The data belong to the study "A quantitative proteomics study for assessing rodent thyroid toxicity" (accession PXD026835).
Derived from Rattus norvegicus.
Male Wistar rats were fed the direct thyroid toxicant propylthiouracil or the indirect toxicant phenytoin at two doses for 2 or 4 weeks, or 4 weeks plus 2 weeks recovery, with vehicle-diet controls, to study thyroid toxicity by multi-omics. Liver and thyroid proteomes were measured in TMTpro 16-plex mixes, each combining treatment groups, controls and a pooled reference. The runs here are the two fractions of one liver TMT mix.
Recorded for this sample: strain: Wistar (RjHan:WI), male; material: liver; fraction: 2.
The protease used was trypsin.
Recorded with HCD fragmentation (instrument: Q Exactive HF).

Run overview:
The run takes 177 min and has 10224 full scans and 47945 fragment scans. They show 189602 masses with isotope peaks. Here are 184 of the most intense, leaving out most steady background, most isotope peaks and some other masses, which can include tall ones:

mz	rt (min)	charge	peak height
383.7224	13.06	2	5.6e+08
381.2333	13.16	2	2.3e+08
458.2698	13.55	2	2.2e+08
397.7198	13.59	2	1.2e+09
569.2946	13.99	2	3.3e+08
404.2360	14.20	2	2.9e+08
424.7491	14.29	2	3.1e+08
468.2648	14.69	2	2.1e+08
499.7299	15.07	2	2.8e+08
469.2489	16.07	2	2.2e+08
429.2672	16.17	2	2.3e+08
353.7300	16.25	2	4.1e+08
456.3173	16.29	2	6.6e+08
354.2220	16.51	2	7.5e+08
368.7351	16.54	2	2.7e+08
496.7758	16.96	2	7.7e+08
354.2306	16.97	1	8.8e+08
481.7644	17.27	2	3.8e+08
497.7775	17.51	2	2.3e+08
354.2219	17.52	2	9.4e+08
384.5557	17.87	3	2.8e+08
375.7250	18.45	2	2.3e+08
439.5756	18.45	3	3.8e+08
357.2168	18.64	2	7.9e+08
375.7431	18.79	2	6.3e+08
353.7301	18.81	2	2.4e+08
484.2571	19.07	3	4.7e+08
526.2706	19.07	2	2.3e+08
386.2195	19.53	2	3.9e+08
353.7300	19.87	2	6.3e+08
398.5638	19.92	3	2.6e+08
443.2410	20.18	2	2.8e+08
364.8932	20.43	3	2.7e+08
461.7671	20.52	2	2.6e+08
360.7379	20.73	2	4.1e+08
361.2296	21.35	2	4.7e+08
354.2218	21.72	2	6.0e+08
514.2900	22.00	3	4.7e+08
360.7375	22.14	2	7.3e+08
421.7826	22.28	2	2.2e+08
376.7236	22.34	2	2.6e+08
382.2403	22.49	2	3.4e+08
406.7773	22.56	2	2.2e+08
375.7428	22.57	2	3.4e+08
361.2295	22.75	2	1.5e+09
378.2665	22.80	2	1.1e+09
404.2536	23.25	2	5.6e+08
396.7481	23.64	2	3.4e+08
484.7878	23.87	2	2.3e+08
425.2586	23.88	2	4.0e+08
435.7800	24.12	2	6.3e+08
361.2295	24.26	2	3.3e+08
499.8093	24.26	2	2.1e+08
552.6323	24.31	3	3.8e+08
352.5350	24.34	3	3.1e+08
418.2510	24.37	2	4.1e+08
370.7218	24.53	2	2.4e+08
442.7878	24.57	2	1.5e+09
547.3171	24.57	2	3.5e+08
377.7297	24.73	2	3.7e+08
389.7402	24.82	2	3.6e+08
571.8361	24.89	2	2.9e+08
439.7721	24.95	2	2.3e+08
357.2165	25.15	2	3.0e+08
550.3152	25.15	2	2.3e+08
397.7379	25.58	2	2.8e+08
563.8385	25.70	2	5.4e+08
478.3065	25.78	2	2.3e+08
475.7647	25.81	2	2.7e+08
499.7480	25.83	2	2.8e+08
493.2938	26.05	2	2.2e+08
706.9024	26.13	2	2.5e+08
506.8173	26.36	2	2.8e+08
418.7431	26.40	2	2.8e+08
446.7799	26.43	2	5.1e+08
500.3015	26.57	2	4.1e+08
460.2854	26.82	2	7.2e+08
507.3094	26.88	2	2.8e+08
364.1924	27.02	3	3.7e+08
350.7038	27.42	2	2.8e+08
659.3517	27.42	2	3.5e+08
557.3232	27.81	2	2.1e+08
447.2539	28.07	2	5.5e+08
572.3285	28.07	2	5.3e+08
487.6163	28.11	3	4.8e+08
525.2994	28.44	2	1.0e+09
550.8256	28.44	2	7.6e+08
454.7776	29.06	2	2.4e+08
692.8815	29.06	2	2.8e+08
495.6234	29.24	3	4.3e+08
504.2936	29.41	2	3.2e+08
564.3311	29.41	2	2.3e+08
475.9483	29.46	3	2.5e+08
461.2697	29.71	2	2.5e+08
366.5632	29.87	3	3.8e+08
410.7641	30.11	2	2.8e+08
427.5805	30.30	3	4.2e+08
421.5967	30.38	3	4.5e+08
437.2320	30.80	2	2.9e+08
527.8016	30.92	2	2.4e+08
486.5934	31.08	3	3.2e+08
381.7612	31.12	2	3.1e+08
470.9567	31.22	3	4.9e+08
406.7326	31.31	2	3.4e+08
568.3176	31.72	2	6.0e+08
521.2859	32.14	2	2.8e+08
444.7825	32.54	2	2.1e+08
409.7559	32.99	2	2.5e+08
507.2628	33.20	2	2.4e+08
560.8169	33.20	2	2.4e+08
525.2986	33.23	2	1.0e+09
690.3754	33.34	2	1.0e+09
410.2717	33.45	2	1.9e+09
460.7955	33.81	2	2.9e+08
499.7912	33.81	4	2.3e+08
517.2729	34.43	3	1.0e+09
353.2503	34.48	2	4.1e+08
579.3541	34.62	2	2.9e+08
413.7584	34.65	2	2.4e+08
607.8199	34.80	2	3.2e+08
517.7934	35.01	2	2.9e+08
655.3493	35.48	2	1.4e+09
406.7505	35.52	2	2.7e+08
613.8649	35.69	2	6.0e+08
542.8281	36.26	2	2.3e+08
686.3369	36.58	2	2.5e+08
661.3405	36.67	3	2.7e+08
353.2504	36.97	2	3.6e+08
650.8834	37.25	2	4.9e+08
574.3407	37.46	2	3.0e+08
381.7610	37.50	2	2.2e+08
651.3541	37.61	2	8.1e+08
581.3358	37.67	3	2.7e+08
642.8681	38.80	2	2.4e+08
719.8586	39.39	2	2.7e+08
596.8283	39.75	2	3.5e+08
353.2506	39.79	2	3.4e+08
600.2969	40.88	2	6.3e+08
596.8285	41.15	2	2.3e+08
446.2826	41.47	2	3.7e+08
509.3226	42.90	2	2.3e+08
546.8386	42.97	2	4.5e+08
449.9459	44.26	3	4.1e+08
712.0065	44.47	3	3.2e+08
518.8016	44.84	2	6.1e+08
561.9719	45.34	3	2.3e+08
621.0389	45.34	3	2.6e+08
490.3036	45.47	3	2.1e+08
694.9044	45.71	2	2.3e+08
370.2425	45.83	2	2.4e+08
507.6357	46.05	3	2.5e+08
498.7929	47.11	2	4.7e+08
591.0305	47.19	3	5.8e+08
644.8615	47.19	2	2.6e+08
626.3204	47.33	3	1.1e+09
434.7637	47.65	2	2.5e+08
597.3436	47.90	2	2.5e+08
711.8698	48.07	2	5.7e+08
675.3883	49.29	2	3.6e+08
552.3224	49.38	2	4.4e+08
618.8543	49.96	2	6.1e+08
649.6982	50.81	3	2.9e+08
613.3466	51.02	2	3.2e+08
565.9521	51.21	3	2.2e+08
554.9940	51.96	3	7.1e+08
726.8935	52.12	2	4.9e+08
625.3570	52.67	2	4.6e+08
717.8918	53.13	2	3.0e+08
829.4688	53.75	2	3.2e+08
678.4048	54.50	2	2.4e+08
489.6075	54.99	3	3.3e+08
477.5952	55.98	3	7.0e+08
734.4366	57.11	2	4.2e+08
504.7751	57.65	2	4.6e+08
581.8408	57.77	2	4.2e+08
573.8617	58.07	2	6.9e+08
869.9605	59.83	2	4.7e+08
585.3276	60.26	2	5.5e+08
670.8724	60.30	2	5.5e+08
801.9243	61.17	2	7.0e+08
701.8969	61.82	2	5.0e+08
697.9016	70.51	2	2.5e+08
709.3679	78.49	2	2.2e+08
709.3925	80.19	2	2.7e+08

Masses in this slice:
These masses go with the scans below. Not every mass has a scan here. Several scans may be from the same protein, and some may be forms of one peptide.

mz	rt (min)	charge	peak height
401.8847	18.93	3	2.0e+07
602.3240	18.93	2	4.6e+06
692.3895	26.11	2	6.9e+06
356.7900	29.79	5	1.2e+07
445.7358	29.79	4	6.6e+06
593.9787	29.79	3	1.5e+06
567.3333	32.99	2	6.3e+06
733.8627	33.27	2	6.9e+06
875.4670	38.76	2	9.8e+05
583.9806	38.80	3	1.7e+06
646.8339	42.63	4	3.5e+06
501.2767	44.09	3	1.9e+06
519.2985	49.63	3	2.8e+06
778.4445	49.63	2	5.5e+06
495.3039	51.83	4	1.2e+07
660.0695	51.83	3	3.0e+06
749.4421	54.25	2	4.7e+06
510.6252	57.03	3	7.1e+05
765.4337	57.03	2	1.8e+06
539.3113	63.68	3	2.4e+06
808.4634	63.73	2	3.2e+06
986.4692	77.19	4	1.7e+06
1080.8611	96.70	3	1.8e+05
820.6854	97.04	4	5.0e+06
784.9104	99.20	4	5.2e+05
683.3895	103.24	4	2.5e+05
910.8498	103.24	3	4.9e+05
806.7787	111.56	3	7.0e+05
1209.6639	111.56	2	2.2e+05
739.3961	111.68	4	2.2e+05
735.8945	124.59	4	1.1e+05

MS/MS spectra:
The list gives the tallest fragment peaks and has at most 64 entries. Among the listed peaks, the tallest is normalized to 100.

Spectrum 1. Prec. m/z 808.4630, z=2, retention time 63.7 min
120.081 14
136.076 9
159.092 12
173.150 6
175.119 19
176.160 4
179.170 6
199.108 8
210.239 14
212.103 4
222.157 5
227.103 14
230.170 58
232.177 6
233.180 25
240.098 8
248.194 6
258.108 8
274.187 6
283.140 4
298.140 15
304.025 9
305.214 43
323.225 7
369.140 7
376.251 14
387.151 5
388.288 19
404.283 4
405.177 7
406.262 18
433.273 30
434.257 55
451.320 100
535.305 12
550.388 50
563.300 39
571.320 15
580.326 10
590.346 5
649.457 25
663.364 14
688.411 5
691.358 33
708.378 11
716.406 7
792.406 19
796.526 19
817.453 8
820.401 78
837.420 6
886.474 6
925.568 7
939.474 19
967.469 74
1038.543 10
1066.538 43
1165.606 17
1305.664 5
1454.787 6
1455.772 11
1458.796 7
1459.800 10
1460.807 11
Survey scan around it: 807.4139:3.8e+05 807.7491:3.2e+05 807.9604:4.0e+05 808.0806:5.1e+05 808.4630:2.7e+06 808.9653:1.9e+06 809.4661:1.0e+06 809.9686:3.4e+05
Leading candidate: [TMTpro]-EEQEFVVK[TMTpro]
Confidence: confident
Source protein: Asialoglycoprotein receptor 2 (Asgr2, P08290)
Ions assigned: y1 451.320 | y2 550.388 | y3 649.457 | y4 796.526 | y5 925.568 | b1 434.257 | b2 563.300 | b3 691.358 | b4 820.401 | b5 967.469 | b6 1066.538 | b7 1165.606 | a1 406.262 | a2 535.305 | a3 663.364 | a4 792.406 | a5 939.474 | a6 1038.543 | int. EQ-H2O 240.098 | int. EQ 258.108 | int. EQE-H2O 369.140 | int. EQE 387.151 | int. QEF 405.177 | F immonium 120.081 | cleaved tag 305.214

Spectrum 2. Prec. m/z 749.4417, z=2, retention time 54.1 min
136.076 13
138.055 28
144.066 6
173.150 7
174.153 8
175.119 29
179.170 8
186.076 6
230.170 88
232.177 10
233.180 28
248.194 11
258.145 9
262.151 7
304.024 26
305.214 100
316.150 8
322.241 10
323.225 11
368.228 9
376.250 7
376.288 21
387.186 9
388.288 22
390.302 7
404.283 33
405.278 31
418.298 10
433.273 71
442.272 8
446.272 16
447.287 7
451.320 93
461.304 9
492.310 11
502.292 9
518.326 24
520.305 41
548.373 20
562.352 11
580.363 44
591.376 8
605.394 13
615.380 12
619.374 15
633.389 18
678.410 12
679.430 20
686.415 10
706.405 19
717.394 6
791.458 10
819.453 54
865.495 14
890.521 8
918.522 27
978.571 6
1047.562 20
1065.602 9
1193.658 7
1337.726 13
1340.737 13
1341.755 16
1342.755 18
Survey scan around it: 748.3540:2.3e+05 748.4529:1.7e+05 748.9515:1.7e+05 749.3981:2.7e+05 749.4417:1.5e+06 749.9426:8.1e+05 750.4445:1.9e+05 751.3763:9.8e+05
Leading candidate: [TMTpro]-QSLDAVEK[TMTpro]
Confidence: confident
Source protein: Carnitine O-palmitoyltransferase 1, liver isoform (Cpt1a, P32198)
Ions assigned: y1 451.320 | y2 580.363 | y3 679.430 | y5 865.495 | y6 978.571 | y7 1065.602 | b1 433.273 | b2 520.305 | b3 633.389 | b5 819.453 | b6 918.522 | b7 1047.562 | y2-H2O 562.352 | b2-H2O 502.292 | b3-H2O 615.380 | a1 405.278 | a2 492.310 | a3 605.394 | a5 791.458 | a6 890.521 | int. SLD 316.150 | int. SLDA 387.186 | cleaved tag 305.214

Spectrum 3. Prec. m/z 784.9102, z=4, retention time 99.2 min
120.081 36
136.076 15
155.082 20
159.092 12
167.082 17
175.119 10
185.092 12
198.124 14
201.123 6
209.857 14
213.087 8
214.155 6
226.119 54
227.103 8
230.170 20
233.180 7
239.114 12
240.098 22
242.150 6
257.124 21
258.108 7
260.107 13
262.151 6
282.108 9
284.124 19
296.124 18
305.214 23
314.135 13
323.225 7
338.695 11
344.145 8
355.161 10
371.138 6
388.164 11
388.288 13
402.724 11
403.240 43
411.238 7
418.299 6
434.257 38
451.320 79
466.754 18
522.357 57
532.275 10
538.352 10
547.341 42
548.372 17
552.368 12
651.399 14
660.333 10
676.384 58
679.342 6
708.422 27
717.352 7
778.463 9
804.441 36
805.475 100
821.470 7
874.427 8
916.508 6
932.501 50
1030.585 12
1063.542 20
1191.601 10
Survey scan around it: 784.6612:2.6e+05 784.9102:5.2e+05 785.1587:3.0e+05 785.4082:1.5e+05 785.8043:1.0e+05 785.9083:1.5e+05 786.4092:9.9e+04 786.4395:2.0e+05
Leading candidate: [TMTpro]-ELEQQMQQILDDP[Oxidation]SEPQPGEAK[TMTpro] picked at isotope +2
Confidence: likely
Close rivals: [TMTpro]-ELEQQMQQILDDPSEP[Oxidation]QPGEAK[TMTpro] picked at isotope +2 (unlikely)
These differ only in where the modification sits.
Source protein: Carnitine O-palmitoyltransferase 1, liver isoform (Cpt1a, P32198)
Ions assigned (first sequence): y1 451.320 | y2 522.357 | y3 651.399 | y4 708.422 | y5 805.475 | y5++ 403.240 | y7 1030.585 | b1 434.257 | b2 547.341 | b3 676.384 | b4 804.441 | b5 932.501 | b6 1063.542 | b7 1191.601 | y6-NH3 916.508 | int. PG 155.082 | int. PQ-CO 198.124 | int. QI-CO 214.155 | int. PQ 226.119 | int. EP 227.103 | int. EQ-H2O 240.098 | int. QI 242.150 | int. QQ 257.124 | int. EQ 258.108 | int. QM 260.107 | int. PGE 284.124 | int. SEP-H2O 296.124 | int. SEP 314.135 | int. LDD 344.145 | int. EPQ 355.161 | int. QQM 388.164 | cleaved tag 305.214

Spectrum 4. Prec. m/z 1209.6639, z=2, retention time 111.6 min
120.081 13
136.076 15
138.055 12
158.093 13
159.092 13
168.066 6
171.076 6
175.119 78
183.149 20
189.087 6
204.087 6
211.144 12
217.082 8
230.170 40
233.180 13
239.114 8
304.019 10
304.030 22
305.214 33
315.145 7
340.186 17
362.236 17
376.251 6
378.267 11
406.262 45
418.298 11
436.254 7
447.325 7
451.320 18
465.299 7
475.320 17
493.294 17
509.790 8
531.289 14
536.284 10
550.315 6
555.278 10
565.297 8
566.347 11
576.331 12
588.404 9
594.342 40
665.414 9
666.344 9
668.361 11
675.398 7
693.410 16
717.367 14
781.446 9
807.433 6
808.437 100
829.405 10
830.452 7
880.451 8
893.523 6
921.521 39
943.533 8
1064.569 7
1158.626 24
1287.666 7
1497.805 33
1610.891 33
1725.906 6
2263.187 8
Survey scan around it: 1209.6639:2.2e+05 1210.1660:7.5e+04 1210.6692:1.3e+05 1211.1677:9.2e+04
Leading candidate: [TMTpro]-TSTVDLPIESQLLWQLDR
Confidence: confident
Source protein: Heat shock 70 kDa protein 4 (Hspa4, O88600)
Ions assigned: y1 175.119 | y4 531.289 | y5 717.367 | y6 830.452 | y7 943.533 | y9 1158.626 | y10 1287.666 | y12 1497.805 | y13 1610.891 | y14 1725.906 | b1 406.262 | b2 493.294 | b3 594.342 | b4 693.410 | b5 808.437 | b6 921.521 | y1-NH3 158.093 | b3-H2O 576.331 | b4-H2O 675.398 | a1 378.267 | a2 465.299 | a3 566.347 | a4 665.414 | a6 893.523 | int. ST-H2O 171.076 | int. LP-CO 183.149 | int. ST 189.087 | int. LP 211.144 | int. ES 217.082 | int. WQ 315.145 | int. PIE 340.186 | int. PIESQ 555.278 | int. PIESQL 668.361 | W immonium 159.092 | cleaved tag 305.214

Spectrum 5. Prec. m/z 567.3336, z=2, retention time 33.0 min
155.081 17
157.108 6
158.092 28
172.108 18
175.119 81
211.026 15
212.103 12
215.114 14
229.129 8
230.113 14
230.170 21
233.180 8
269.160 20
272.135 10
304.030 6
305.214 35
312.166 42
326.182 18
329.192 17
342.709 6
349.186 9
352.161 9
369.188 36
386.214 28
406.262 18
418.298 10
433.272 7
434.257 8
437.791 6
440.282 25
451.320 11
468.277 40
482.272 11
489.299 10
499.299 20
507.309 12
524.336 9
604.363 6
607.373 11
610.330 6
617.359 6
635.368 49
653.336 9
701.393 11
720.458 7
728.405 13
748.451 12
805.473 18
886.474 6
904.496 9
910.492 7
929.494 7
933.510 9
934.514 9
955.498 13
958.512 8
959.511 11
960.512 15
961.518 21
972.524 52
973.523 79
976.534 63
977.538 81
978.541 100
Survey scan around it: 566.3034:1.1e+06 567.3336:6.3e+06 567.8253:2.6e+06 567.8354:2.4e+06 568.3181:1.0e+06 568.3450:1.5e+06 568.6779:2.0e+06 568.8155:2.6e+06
Leading candidate: [TMTpro]-TTQLGPGR
Confidence: confident
Source protein: DnaJ homolog subfamily B member 11 (Dnajb11, Q6TUG0) (or a close relative)
Ions assigned: y1 175.119 | y3 329.192 | y4 386.214 | y5 499.299 | y7 728.405 | b1 406.262 | b2 507.309 | b3 635.368 | b4 748.451 | b5 805.473 | y1-H2O 157.108 | y1-NH3 158.092 | y2-NH3 215.114 | y3-NH3 312.166 | y4-NH3 369.188 | y5-NH3 482.272 | y6-NH3 610.330 | b2-H2O 489.299 | b3-H2O 617.359 | a3 607.373 | a4 720.458 | int. GPG 212.103 | cleaved tag 305.214

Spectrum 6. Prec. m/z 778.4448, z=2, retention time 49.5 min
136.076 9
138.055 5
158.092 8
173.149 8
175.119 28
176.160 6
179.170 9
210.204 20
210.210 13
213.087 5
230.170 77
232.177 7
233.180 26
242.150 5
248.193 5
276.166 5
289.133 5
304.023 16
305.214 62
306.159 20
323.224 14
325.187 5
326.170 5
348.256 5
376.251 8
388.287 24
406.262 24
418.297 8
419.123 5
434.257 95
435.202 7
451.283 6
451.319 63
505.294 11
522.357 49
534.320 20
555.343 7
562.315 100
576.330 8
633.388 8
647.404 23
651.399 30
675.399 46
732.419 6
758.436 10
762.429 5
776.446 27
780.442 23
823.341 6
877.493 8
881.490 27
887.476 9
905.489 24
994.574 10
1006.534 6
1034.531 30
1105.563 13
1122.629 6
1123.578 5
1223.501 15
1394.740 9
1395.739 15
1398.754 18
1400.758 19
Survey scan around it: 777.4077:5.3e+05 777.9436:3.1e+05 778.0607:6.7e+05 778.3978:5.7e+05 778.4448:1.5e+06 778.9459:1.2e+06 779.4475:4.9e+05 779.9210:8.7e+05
Leading candidate: [TMTpro]-EQLTEEAK[TMTpro]
Confidence: confident
Source protein: DnaJ homolog subfamily B member 11 (Dnajb11, Q6TUG0)
Ions assigned: y1 451.319 | y2 522.357 | y3 651.399 | y4 780.442 | y5 881.490 | y6 994.574 | y7 1122.629 | b1 434.257 | b2 562.315 | b3 675.399 | b4 776.446 | b5 905.489 | b6 1034.531 | b7 1105.563 | y3-H2O 633.388 | y4-H2O 762.429 | b4-H2O 758.436 | b5-H2O 887.476 | a1 406.262 | a2 534.320 | a3 647.404 | a5 877.493 | a6 1006.534 | int. QL 242.150 | cleaved tag 305.214

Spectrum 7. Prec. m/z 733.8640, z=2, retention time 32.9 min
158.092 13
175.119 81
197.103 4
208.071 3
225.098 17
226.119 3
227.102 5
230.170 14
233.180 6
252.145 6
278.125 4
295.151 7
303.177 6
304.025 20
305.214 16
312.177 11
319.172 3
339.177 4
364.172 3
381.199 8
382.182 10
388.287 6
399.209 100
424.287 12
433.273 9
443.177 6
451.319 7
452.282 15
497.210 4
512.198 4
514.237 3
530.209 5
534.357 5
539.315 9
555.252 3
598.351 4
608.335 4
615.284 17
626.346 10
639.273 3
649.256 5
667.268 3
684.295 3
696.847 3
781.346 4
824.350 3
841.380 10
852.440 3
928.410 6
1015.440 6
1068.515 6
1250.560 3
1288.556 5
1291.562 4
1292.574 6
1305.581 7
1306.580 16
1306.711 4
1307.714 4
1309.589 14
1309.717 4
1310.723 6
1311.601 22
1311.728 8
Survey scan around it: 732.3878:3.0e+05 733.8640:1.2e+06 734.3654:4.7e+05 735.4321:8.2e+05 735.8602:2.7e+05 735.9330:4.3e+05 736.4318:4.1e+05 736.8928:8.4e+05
Leading candidate: [TMTpro]-FSSPETDSHR
Confidence: confident
Source protein: Carnitine O-palmitoyltransferase 1, liver isoform (Cpt1a, P32198)
Ions assigned: y1 175.119 | y2 312.177 | y3 399.209 | y4 514.237 | y5 615.284 | y7 841.380 | y8 928.410 | y9 1015.440 | b1 452.282 | b2 539.315 | b3 626.346 | b5 852.440 | b7 1068.515 | y1-NH3 158.092 | y2-NH3 295.151 | y3-H2O 381.199 | y3-NH3 382.182 | y4-NH3 497.210 | y7-NH3 824.350 | b3-H2O 608.335 | a1 424.287 | a3 598.351 | int. SH-CO 197.103 | int. SH 225.098 | int. PE 227.102 | int. PETD 443.177 | int. PETDS 530.209 | int. PETDSH 667.268 | cleaved tag 305.214

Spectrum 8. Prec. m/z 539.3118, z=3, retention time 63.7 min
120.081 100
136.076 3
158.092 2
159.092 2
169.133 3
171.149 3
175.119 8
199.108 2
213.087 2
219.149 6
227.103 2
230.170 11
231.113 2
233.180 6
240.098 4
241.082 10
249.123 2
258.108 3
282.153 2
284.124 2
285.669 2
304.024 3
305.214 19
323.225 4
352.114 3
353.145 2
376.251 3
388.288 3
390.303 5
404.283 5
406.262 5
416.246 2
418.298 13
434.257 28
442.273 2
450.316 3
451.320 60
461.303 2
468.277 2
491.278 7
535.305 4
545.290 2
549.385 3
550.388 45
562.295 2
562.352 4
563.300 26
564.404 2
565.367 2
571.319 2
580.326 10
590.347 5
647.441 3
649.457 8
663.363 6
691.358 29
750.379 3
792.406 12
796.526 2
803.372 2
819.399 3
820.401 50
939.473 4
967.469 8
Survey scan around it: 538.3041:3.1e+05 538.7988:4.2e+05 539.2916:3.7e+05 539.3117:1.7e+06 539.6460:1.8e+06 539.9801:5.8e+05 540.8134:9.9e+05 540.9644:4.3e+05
The same neutral mass as scan 1, at another charge and at about the same time. Shared peaks include scan 1's b2, b3, b4, b5, y1, y2, y3 and y4.
Leading candidate: [TMTpro]-EEQEFVVK[TMTpro]
Confidence: confident
Source protein: Asialoglycoprotein receptor 2 (Asgr2, P08290)
Ions assigned: y1 451.320 | y2 550.388 | y3 649.457 | y4 796.526 | b1 434.257 | b2 563.300 | b3 691.358 | b4 820.401 | b5 967.469 | b2-H2O 545.290 | b4-NH3 803.372 | a1 406.262 | a2 535.305 | a3 663.363 | a4 792.406 | a5 939.473 | int. EQ-H2O 240.098 | int. EQ 258.108 | F immonium 120.081 | cleaved tag 305.214

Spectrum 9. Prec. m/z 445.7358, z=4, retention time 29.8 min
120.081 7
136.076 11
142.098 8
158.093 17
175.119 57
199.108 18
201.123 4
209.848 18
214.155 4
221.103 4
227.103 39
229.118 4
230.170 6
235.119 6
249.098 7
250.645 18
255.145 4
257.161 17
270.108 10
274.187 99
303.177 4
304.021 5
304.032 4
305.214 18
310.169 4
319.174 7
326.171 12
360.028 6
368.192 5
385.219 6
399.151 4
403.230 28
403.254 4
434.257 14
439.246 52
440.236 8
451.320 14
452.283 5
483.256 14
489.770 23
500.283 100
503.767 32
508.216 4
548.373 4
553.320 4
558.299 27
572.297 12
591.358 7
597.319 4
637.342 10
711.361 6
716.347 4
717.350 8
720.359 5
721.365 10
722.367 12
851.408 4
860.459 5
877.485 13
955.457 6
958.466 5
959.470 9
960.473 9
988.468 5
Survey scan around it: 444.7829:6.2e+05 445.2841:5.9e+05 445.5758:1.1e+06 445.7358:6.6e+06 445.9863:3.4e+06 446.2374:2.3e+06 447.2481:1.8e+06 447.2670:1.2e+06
Leading candidate: [TMTpro]-FRPGDEHHPEVR
Confidence: confident
Source protein: Phospholysine phosphohistidine inorganic pyrophosphate phosphatase (Lhpp, Q5I0D5)
Ions assigned: y1 175.119 | y2 274.187 | y3 403.230 | y4 500.283 | y4++ 250.645 | y5 637.342 | y5++ 319.174 | b1 452.283 | b5 877.485 | b5++ 439.246 | b6++ 503.767 | b7++ 572.297 | y1-NH3 158.093 | y2-NH3 257.161 | y3-H2O 385.219 | y4-NH3 483.256 | y5-H2O++ 310.169 | b2-NH3 591.358 | b5-NH3 860.459 | int. PE-CO 199.108 | int. EV-CO 201.123 | int. PE 227.103 | int. EV 229.118 | int. HP 235.119 | int. PGD 270.108 | int. PEV 326.171 | int. PGDE 399.151 | F immonium 120.081 | cleaved tag 305.214

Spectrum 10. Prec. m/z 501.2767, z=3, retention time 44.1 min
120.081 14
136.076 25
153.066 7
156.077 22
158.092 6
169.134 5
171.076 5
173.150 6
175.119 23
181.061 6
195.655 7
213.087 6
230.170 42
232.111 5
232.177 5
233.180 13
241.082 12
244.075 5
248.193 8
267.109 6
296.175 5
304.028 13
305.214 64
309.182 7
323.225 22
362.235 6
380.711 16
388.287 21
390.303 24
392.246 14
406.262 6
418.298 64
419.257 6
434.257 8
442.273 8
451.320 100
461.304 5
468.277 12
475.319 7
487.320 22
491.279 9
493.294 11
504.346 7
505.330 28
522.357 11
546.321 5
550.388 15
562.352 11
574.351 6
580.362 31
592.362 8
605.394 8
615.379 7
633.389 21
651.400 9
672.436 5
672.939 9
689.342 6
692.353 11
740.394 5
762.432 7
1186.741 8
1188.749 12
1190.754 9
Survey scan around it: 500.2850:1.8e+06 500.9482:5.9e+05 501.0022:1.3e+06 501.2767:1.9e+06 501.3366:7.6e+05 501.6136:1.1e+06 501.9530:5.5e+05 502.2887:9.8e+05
Leading candidate: [TMTpro]-LSQEC[Carbamidomethyl]EK[TMTpro]
Confidence: confident
Source protein: Heat shock 70 kDa protein 4 (Hspa4, O88600)
Ions assigned: y1 451.320 | y2 580.362 | y3 740.394 | b1 418.298 | b2 505.330 | b3 633.389 | b4 762.432 | y2-H2O 562.352 | b2-H2O 487.320 | b3-H2O 615.379 | a1 390.303 | a3 605.394 | cleaved tag 305.214

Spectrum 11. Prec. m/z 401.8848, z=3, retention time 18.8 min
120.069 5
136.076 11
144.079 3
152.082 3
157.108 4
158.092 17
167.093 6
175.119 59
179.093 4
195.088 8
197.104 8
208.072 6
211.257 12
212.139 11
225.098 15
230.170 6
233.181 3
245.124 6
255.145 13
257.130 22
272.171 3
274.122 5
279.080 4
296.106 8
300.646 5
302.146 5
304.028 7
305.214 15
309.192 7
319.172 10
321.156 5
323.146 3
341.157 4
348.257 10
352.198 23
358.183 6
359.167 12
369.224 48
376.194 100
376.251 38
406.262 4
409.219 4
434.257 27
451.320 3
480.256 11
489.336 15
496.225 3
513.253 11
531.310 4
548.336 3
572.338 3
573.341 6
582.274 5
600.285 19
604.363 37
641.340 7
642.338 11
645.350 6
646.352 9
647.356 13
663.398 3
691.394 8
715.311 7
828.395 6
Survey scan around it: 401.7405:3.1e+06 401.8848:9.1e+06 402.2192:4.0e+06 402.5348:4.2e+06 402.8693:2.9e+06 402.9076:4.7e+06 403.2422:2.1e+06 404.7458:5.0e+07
Leading candidate: [TMTpro]-ALDSHGGSR
Confidence: confident
Source protein: Asialoglycoprotein receptor 2 (Asgr2, P08290)
Ions assigned: y1 175.119 | y3 319.172 | y4 376.194 | y5 513.253 | y5++ 257.130 | y6 600.285 | y6++ 300.646 | y7 715.311 | y8 828.395 | b1 376.251 | b2 489.336 | b3 604.363 | b4 691.394 | y1-H2O 157.108 | y1-NH3 158.092 | y2-NH3 245.124 | y3-NH3 302.146 | y4-H2O 358.183 | y4-NH3 359.167 | y5-NH3 496.225 | y6-H2O 582.274 | a1 348.257 | a4 663.398 | int. HG-CO 167.093 | int. HG 195.088 | int. SH-CO 197.104 | int. SH 225.098 | cleaved tag 305.214

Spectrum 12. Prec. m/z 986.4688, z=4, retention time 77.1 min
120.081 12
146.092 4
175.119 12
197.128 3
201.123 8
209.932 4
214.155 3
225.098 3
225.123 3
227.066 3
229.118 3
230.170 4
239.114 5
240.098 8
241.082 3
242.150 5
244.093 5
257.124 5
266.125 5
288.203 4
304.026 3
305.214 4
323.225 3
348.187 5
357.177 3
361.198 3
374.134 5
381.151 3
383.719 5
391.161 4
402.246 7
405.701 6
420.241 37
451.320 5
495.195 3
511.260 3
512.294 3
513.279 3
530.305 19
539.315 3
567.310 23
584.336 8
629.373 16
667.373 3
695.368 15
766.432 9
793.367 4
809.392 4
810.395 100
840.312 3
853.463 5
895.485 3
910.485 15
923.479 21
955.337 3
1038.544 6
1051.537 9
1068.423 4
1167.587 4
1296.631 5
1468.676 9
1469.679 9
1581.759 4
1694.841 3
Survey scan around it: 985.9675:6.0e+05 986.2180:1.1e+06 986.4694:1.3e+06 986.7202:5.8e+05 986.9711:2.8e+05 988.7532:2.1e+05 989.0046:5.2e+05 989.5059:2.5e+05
Leading candidate: [TMTpro]-DFQDIQQLDSEENDHQLIGDEEQGSHVQNLR picked at isotope +2
Confidence: probable
Source protein: Asialoglycoprotein receptor 2 (Asgr2, P08290)
Ions assigned: y1 175.119 | y2 288.203 | y3 402.246 | y4 530.305 | y5 629.373 | y6 766.432 | y6++ 383.719 | y7 853.463 | y8 910.485 | y9 1038.544 | y10 1167.587 | y11 1296.631 | y13 1468.676 | y14 1581.759 | y15 1694.841 | b1 420.241 | b2 567.310 | b3 695.368 | b4 810.395 | b5 923.479 | b6 1051.537 | y4-H2O 512.294 | y4-NH3 513.279 | y9-NH3++ 511.260 | b4-NH3 793.367 | a2 539.315 | a3 667.373 | a5 895.485 | int. DI-CO 201.123 | int. IQ-CO 214.155 | int. SH 225.098 | int. DI 229.118 | int. IQ 242.150 | int. QD 244.093 | int. QQ 257.124 | int. HQ 266.125 | int. QDI 357.177 | int. DHQ 381.151 | int. FQD 391.161 | int. NDHQ 495.195 | F immonium 120.081 | cleaved tag 305.214 | y13 isotope 1469.679

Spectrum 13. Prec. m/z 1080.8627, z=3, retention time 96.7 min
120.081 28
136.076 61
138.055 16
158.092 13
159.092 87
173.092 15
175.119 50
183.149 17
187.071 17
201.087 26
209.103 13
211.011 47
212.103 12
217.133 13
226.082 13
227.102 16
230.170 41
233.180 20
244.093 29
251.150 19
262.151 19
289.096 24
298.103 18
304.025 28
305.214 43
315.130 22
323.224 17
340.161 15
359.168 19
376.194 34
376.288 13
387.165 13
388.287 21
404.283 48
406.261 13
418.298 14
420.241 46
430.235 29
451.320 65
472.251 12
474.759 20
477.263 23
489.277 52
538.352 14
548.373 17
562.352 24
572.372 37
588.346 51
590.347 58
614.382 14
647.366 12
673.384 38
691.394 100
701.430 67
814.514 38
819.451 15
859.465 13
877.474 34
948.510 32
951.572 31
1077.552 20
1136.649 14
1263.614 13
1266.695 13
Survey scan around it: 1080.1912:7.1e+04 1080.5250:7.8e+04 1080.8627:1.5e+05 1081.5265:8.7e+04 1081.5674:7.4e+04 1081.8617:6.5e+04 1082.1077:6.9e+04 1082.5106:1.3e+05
Leading candidate: [TMTpro]-DGLTWAEADQYC[Carbamidomethyl]QMENAHLLVINSR picked at isotope +2
Confidence: confident
Source protein: Asialoglycoprotein receptor 2 (Asgr2, P08290)
Ions assigned: y1 175.119 | y2 262.151 | y3 376.194 | y4 489.277 | y5 588.346 | y6 701.430 | y7 814.514 | y8 951.572 | y10 1136.649 | b1 420.241 | b2 477.263 | b3 590.347 | b4 691.394 | b5 877.474 | b6 948.510 | b7 1077.552 | b9 1263.614 | y1-NH3 158.092 | y3-NH3 359.168 | y4-NH3 472.251 | b4-H2O 673.384 | b5-H2O 859.465 | a3 562.352 | int. AE-CO 173.092 | int. AD 187.071 | int. AE 201.087 | int. AH 209.103 | int. DQ 244.093 | int. HL 251.150 | int. C[Carbamidomethyl]Q 289.096 | int. ADQ 315.130 | int. WAE 387.165 | Y immonium 136.076 | W immonium 159.092 | cleaved tag 305.214

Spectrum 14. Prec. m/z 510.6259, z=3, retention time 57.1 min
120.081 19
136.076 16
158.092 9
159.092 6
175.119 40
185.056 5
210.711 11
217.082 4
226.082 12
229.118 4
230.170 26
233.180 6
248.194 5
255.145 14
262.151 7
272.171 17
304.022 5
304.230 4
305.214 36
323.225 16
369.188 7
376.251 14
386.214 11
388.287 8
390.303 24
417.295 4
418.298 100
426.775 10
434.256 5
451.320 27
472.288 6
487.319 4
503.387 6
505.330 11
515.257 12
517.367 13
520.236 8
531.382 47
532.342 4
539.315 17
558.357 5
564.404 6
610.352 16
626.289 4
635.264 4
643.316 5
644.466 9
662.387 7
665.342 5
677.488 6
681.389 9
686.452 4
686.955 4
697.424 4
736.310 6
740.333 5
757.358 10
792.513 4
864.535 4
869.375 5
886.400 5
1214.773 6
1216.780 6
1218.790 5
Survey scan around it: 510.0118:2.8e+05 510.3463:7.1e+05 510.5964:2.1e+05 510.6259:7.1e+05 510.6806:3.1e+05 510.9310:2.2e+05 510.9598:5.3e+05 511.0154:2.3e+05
Leading candidate: [TMTpro]-LIIENQENPR
Confidence: confident
Source protein: LYR motif containing 4 (Lyrm4, D3ZYM7)
Ions assigned: y1 175.119 | y2 272.171 | y3 386.214 | y4 515.257 | y5 643.316 | y6 757.358 | y7 886.400 | b1 418.298 | b2 531.382 | b3 644.466 | y1-NH3 158.092 | y2-NH3 255.145 | y3-NH3 369.188 | y5-NH3 626.289 | y6-NH3 740.333 | y7-NH3 869.375 | a1 390.303 | a2 503.387 | cleaved tag 305.214

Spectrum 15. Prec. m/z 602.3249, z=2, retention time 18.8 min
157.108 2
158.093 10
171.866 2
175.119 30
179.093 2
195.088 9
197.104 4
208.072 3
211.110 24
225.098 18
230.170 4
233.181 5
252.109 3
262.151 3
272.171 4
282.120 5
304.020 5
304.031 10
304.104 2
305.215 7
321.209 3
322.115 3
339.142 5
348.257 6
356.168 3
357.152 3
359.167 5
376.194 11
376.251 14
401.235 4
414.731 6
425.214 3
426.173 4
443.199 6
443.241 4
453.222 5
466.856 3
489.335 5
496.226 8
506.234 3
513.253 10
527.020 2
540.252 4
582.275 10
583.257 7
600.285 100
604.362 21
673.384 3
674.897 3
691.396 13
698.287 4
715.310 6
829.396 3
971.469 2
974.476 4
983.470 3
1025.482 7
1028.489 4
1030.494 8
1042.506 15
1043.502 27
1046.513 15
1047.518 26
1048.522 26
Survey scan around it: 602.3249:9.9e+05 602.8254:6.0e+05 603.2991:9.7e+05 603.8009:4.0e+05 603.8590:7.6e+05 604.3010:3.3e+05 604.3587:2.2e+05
Same neutral mass as scan 11, at another charge and at about the same time. Shared peaks include that scan's b2, b3, b4, y1, y4, y5, y6 and y7.
Leading candidate: [TMTpro]-ALDSHGGSR
Confidence: confident
Source protein: Asialoglycoprotein receptor 2 (Asgr2, P08290)
Ions assigned: y1 175.119 | y2 262.151 | y4 376.194 | y5 513.253 | y6 600.285 | y7 715.310 | b1 376.251 | b2 489.335 | b3 604.362 | b4 691.396 | b5++ 414.731 | b6++ 443.241 | y1-H2O 157.108 | y1-NH3 158.093 | y4-NH3 359.167 | y5-NH3 496.226 | y6-H2O 582.275 | y6-NH3 583.257 | y7-NH3 698.287 | b4-H2O 673.384 | a1 348.257 | int. HG 195.088 | int. SH-CO 197.104 | int. SH 225.098 | int. HGG 252.109 | int. SHG 282.120 | int. SHGG 339.142 | cleaved tag 305.215

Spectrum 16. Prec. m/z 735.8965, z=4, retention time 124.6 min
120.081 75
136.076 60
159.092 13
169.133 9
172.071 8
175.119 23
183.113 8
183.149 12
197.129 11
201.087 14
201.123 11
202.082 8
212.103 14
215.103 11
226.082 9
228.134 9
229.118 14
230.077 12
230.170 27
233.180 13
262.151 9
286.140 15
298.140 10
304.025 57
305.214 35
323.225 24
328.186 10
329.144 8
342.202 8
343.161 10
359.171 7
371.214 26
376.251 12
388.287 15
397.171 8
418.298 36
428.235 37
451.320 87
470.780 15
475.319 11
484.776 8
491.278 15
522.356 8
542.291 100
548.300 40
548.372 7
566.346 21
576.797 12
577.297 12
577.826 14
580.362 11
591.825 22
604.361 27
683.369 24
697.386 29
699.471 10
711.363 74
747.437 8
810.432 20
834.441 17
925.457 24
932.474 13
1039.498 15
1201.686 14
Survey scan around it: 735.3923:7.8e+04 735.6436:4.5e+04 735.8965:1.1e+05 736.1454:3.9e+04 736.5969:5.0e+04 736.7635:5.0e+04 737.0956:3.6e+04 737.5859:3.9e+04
Leading candidate: [TMTpro]-ADGYVDNLAEAVDLLLQHMDK[TMTpro] picked at isotope +2
Confidence: confident
Source protein: Phospholysine phosphohistidine inorganic pyrophosphate phosphatase (Lhpp, Q5I0D5)
Ions assigned: y1 451.320 | y2 566.346 | y3 697.386 | y4 834.441 | b1 376.251 | b2 491.278 | b3 548.300 | b4 711.363 | b5 810.432 | b6 925.457 | b7 1039.498 | a4 683.369 | int. AVD 286.140 | int. VDL 328.186 | int. VDN 329.144 | int. DLL 342.202 | int. DNL 343.161 | Y immonium 136.076 | cleaved tag 305.214

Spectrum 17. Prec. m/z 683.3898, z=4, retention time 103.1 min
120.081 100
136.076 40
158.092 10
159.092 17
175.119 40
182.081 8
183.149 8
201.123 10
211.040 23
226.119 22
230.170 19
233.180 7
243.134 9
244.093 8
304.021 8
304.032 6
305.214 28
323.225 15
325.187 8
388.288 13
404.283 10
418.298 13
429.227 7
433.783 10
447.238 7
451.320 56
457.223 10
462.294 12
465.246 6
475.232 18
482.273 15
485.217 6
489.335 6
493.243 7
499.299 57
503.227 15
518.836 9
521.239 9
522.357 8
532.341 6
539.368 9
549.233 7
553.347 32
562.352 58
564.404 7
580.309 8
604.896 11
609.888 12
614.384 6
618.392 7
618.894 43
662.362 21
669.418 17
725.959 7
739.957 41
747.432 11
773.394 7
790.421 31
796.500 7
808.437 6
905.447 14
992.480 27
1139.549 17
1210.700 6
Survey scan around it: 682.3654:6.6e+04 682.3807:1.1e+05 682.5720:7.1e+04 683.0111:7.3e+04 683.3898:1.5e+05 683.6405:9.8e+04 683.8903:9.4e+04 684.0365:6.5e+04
Leading candidate: [TMTpro]-K[TMTpro]EGLSLEILFSDQYPQVR
Confidence: confident
Source protein: Lysoplasmalogenase TMEM86B (Tmem86b, A0ABK0LUH4)
Ions assigned: y1 175.119 | y4 499.299 | y5 662.362 | y6 790.421 | y7 905.447 | y8 992.480 | y9 1139.549 | b2++ 433.783 | b3++ 462.294 | b4++ 518.836 | b5++ 562.352 | b6++ 618.894 | b8++ 739.957 | b9++ 796.500 | y1-NH3 158.092 | y4-NH3 482.273 | y6-NH3 773.394 | b5-H2O++ 553.347 | b6-H2O++ 609.888 | int. LS 201.123 | int. PQ 226.119 | int. LE 243.134 | int. DQ 244.093 | int. PQV 325.187 | F immonium 120.081 | Y immonium 136.076 | cleaved tag 305.214

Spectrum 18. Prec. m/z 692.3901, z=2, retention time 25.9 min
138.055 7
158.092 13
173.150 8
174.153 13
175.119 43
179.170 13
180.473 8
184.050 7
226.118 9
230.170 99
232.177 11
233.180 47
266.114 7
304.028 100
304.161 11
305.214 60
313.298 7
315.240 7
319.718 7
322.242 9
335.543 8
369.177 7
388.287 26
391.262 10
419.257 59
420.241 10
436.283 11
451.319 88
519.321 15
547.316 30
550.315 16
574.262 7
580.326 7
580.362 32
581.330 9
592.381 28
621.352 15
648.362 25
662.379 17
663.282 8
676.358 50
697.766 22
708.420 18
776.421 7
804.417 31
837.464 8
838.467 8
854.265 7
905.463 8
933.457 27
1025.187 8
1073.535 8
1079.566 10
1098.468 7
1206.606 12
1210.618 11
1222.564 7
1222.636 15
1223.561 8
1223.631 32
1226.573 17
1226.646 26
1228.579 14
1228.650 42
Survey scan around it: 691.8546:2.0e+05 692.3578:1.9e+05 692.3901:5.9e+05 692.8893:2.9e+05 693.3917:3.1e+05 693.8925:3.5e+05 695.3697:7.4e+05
Leading candidate: [TMTpro]-NAADGAEK[TMTpro]
Confidence: possible
Source protein: Zinc finger protein 217 (Zfp217, D4AB75), if the peptide is right
Ions assigned: y1 451.319 | y2 580.362 | y4 708.420 | b1 419.257 | b4 676.358 | b6 804.417 | b7 933.457 | a1 391.262 | a4 648.362 | a6 776.421 | a7 905.463 | cleaved tag 305.214

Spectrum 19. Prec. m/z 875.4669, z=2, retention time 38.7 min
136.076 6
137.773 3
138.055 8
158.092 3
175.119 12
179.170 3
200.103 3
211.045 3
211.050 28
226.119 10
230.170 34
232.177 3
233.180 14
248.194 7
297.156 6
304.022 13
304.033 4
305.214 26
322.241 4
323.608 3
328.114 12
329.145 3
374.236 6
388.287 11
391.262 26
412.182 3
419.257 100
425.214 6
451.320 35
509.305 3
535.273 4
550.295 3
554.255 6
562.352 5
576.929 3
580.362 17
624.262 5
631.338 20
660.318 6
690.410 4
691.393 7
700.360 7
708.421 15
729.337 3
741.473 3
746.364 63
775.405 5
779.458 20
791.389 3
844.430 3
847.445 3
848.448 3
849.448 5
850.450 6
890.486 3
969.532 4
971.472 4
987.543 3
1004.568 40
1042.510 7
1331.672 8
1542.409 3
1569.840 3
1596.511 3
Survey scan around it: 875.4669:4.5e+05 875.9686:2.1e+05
Leading candidate: [TMTpro]-NPDDPQAQEK[TMTpro]
Confidence: confident
Source protein: DnaJ homolog subfamily B member 11 (Dnajb11, Q6TUG0)
Ions assigned: y1 451.320 | y2 580.362 | y3 708.421 | y4 779.458 | y6 1004.568 | y9 1331.672 | b1 419.257 | b3 631.338 | b4 746.364 | b6 971.472 | b7 1042.510 | y2-H2O 562.352 | y3-H2O 690.410 | y3-NH3 691.393 | y5-NH3 890.486 | y6-NH3 987.543 | b4-NH3 729.337 | a1 391.262 | int. QA 200.103 | int. PQ 226.119 | int. PQA 297.156 | int. PDD 328.114 | int. AQE 329.145 | int. DPQA 412.182 | int. PQAQ 425.214 | int. PQAQE 554.255 | int. PDDPQA 624.262 | cleaved tag 305.214

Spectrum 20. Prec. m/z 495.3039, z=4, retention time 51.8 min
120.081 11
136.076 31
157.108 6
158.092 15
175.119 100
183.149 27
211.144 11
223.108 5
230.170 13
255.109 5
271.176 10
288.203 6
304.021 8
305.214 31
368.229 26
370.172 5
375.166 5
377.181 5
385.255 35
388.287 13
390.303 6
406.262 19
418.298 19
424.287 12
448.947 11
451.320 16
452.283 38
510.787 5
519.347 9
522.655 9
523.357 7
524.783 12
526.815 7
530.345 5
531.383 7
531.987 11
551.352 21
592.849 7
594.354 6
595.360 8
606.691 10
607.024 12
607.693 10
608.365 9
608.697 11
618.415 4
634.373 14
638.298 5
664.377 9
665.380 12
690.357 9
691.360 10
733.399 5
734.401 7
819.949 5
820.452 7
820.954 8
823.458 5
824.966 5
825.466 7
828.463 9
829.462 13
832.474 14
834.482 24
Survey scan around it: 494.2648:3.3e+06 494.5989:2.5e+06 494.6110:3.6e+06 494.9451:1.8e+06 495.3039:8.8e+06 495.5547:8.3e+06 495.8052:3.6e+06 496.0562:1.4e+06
Leading candidate: [TMTpro]-TLDREELK[TMTpro]PIR
Confidence: confident
Source protein: Carnitine O-palmitoyltransferase 1, liver isoform (Cpt1a, P32198)
Ions assigned: y1 175.119 | y2 288.203 | y3 385.255 | y6++ 530.345 | y8+++ 448.947 | b1 406.262 | b2 519.347 | b3 634.373 | b6++ 524.783 | b8+++ 531.987 | y1-H2O 157.108 | y1-NH3 158.092 | y2-NH3 271.176 | y3-NH3 368.229 | cleaved tag 305.214

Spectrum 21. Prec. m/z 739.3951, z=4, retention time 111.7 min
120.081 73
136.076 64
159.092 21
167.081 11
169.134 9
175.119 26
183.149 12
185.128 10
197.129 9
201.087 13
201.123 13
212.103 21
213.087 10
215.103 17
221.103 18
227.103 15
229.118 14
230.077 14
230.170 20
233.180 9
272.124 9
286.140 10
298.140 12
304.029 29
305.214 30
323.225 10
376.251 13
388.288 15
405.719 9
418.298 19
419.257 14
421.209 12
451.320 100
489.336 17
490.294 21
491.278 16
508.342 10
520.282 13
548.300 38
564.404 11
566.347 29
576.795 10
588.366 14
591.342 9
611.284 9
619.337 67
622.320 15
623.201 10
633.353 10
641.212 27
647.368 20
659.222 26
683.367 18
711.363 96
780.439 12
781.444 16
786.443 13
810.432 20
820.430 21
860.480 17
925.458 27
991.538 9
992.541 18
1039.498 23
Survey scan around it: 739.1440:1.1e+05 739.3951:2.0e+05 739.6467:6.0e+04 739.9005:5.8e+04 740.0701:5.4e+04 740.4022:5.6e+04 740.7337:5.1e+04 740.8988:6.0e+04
Leading candidate: [TMTpro]-ADGYVDNLAEAVDLLLQHM[Oxidation]DK[TMTpro]
Confidence: probable
Source protein: Phospholysine phosphohistidine inorganic pyrophosphate phosphatase (Lhpp, Q5I0D5)
Ions assigned: y1 451.320 | y2 566.347 | b1 376.251 | b2 491.278 | b3 548.300 | b4 711.363 | b5 810.432 | b6 925.458 | b7 1039.498 | y4-CH4SO 786.443 | a4 683.367 | int. AEA 272.124 | int. AVD 286.140 | Y immonium 136.076 | cleaved tag 305.214

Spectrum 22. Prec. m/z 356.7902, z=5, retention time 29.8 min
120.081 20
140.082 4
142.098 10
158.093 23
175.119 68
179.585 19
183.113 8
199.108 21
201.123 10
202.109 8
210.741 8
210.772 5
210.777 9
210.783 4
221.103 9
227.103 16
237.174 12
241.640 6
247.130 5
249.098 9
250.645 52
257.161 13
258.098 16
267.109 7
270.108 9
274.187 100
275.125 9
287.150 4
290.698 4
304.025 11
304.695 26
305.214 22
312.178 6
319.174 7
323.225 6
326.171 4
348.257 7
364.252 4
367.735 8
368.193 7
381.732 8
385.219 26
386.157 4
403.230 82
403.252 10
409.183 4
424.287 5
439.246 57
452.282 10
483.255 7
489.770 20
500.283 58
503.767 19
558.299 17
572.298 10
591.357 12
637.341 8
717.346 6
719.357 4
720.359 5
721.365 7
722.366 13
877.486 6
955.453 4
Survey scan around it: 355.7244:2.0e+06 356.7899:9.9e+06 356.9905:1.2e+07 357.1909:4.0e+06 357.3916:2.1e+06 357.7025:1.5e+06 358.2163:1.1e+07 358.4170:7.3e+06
The same neutral mass as scan 9, in a different charge state and at about the same time. Shared peaks include scan 9's b7++, y1, y2, y3, y4, y4++, y5 and y5++.
Leading candidate: [TMTpro]-FRPGDEHHPEVR
Confidence: confident
Source protein: Phospholysine phosphohistidine inorganic pyrophosphate phosphatase (Lhpp, Q5I0D5)
Ions assigned: y1 175.119 | y2 274.187 | y3 403.230 | y4 500.283 | y4++ 250.645 | y5 637.341 | y5++ 319.174 | b1 452.282 | b2++ 304.695 | b4++ 381.732 | b5 877.486 | b5++ 439.246 | b6++ 503.767 | b7++ 572.298 | y1-NH3 158.093 | y2-NH3 257.161 | y3-H2O 385.219 | y4-NH3 483.255 | y4-H2O++ 241.640 | b2-NH3 591.357 | a1 424.287 | int. PE-CO 199.108 | int. PE 227.103 | int. HH-CO 247.130 | int. EH-H2O 249.098 | int. EH 267.109 | int. PGD 270.108 | int. HH 275.125 | int. PEV 326.171 | F immonium 120.081 | cleaved tag 305.214

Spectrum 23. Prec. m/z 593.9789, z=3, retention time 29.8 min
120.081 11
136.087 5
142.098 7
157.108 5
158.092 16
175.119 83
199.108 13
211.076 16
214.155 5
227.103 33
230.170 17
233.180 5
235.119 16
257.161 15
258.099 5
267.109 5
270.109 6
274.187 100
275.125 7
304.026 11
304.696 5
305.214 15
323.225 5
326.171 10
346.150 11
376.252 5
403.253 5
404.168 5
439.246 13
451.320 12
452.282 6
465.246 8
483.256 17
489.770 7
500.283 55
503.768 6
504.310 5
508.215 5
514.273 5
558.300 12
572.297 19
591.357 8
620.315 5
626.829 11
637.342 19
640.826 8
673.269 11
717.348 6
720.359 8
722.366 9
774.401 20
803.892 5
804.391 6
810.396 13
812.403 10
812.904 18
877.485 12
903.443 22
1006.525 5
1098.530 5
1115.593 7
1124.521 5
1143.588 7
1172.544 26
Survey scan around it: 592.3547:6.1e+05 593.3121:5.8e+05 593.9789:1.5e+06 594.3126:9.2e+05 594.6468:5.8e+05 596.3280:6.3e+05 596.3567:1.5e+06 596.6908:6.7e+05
The same neutral mass as scan 22, at another charge and at about the same time. Shared peaks include that scan's b5, b5++, b6++, b7++, y1, y2, y4 and y5.
Leading candidate: [TMTpro]-FRPGDEHHPEVR
Confidence: confident
Source protein: Phospholysine phosphohistidine inorganic pyrophosphate phosphatase (Lhpp, Q5I0D5)
Ions assigned: y1 175.119 | y2 274.187 | y4 500.283 | y5 637.342 | y6 774.401 | y7 903.443 | y10 1172.544 | b1 452.282 | b2++ 304.696 | b5 877.485 | b5++ 439.246 | b6 1006.525 | b6++ 503.768 | b7 1143.588 | b7++ 572.297 | b8++ 640.826 | y1-H2O 157.108 | y1-NH3 158.092 | y2-NH3 257.161 | y4-NH3 483.256 | y5-NH3 620.315 | b2-NH3 591.357 | a7 1115.593 | int. PE-CO 199.108 | int. PE 227.103 | int. HP 235.119 | int. EH 267.109 | int. PGD 270.109 | int. HH 275.125 | int. PEV 326.171 | int. EHH 404.168 | int. PGDEHH 673.269 | F immonium 120.081 | cleaved tag 305.214

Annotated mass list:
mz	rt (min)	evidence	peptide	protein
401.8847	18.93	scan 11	[TMTpro]-ALDSHGGSR	Asgr2
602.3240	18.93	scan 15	[TMTpro]-ALDSHGGSR	Asgr2
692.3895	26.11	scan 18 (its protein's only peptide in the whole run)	[TMTpro]-NAADGAEK[TMTpro] (only a guess)	Zfp217, if the peptide is right (rests on one peptide)
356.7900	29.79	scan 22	[TMTpro]-FRPGDEHHPEVR	Lhpp
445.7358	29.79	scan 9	[TMTpro]-FRPGDEHHPEVR	Lhpp
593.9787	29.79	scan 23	[TMTpro]-FRPGDEHHPEVR	Lhpp
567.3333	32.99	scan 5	[TMTpro]-TTQLGPGR	Dnajb11 (or a close relative)
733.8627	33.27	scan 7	[TMTpro]-FSSPETDSHR	Cpt1a
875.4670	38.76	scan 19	[TMTpro]-NPDDPQAQEK[TMTpro]	Dnajb11
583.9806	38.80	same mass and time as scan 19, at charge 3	[TMTpro]-NPDDPQAQEK[TMTpro]	Dnajb11
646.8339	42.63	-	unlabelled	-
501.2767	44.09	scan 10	[TMTpro]-LSQEC[Carbamidomethyl]EK[TMTpro]	Hspa4
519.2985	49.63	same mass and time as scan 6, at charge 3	[TMTpro]-EQLTEEAK[TMTpro]	Dnajb11
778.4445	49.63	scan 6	[TMTpro]-EQLTEEAK[TMTpro]	Dnajb11
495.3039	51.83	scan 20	[TMTpro]-TLDREELK[TMTpro]PIR	Cpt1a
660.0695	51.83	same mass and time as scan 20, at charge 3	[TMTpro]-TLDREELK[TMTpro]PIR	Cpt1a
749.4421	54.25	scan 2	[TMTpro]-QSLDAVEK[TMTpro]	Cpt1a
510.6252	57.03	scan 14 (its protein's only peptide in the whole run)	[TMTpro]-LIIENQENPR	Lyrm4 (rests on one peptide)
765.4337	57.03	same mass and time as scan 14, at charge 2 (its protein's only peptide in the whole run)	[TMTpro]-LIIENQENPR	Lyrm4 (rests on one peptide)
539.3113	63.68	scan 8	[TMTpro]-EEQEFVVK[TMTpro]	Asgr2
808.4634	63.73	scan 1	[TMTpro]-EEQEFVVK[TMTpro]	Asgr2
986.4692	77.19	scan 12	[TMTpro]-DFQDIQQLDSEENDHQLIGDEEQGSHVQNLR picked at isotope +2	Asgr2
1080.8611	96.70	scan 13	[TMTpro]-DGLTWAEADQYC[Carbamidomethyl]QMENAHLLVINSR picked at isotope +2	Asgr2
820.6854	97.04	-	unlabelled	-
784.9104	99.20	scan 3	[TMTpro]-ELEQQMQQILDDP[Oxidation]SEPQPGEAK[TMTpro] picked at isotope +2 (site uncertain)	Cpt1a
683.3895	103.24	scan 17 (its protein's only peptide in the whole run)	[TMTpro]-K[TMTpro]EGLSLEILFSDQYPQVR	Tmem86b (rests on one peptide)
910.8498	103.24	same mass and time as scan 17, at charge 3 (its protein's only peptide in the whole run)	[TMTpro]-K[TMTpro]EGLSLEILFSDQYPQVR	Tmem86b (rests on one peptide)
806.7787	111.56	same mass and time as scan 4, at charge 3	[TMTpro]-TSTVDLPIESQLLWQLDR	Hspa4
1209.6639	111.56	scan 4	[TMTpro]-TSTVDLPIESQLLWQLDR	Hspa4
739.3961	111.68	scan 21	[TMTpro]-ADGYVDNLAEAVDLLLQHM[Oxidation]DK[TMTpro]	Lhpp
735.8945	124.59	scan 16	[TMTpro]-ADGYVDNLAEAVDLLLQHMDK[TMTpro] picked at isotope +2	Lhpp

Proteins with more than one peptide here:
- Scans 1, 8, 11, 12, 13 and 15: 4 peptides of Asialoglycoprotein receptor 2 (Asgr2, P08290). These scans cover residues 4-34, 108-116 and 187-219 of its 301 residues.
- Scans 2, 3, 7 and 20: 4 peptides of Carnitine O-palmitoyltransferase 1, liver isoform (Cpt1a, P32198). These scans cover residues 285-295, 358-379, 406-413 and 740-749 of its 773 residues.
- Scans 4 and 10: 2 peptides of Heat shock 70 kDa protein 4 (Hspa4, O88600). These scans cover residues 266-272 and 574-591 of its 840 residues.
- Scans 5, 6 and 19: 3 peptides of DnaJ homolog subfamily B member 11 (Dnajb11, Q6TUG0). These scans cover residues 57-66, 177-184 and 329-336 of its 358 residues. 1 of the peptides could also come from a close relative.
- Scans 9, 16, 21, 22 and 23: 2 peptides of Phospholysine phosphohistidine inorganic pyrophosphate phosphatase (Lhpp, Q5I0D5). These scans cover residues 238-270 of its 270 residues.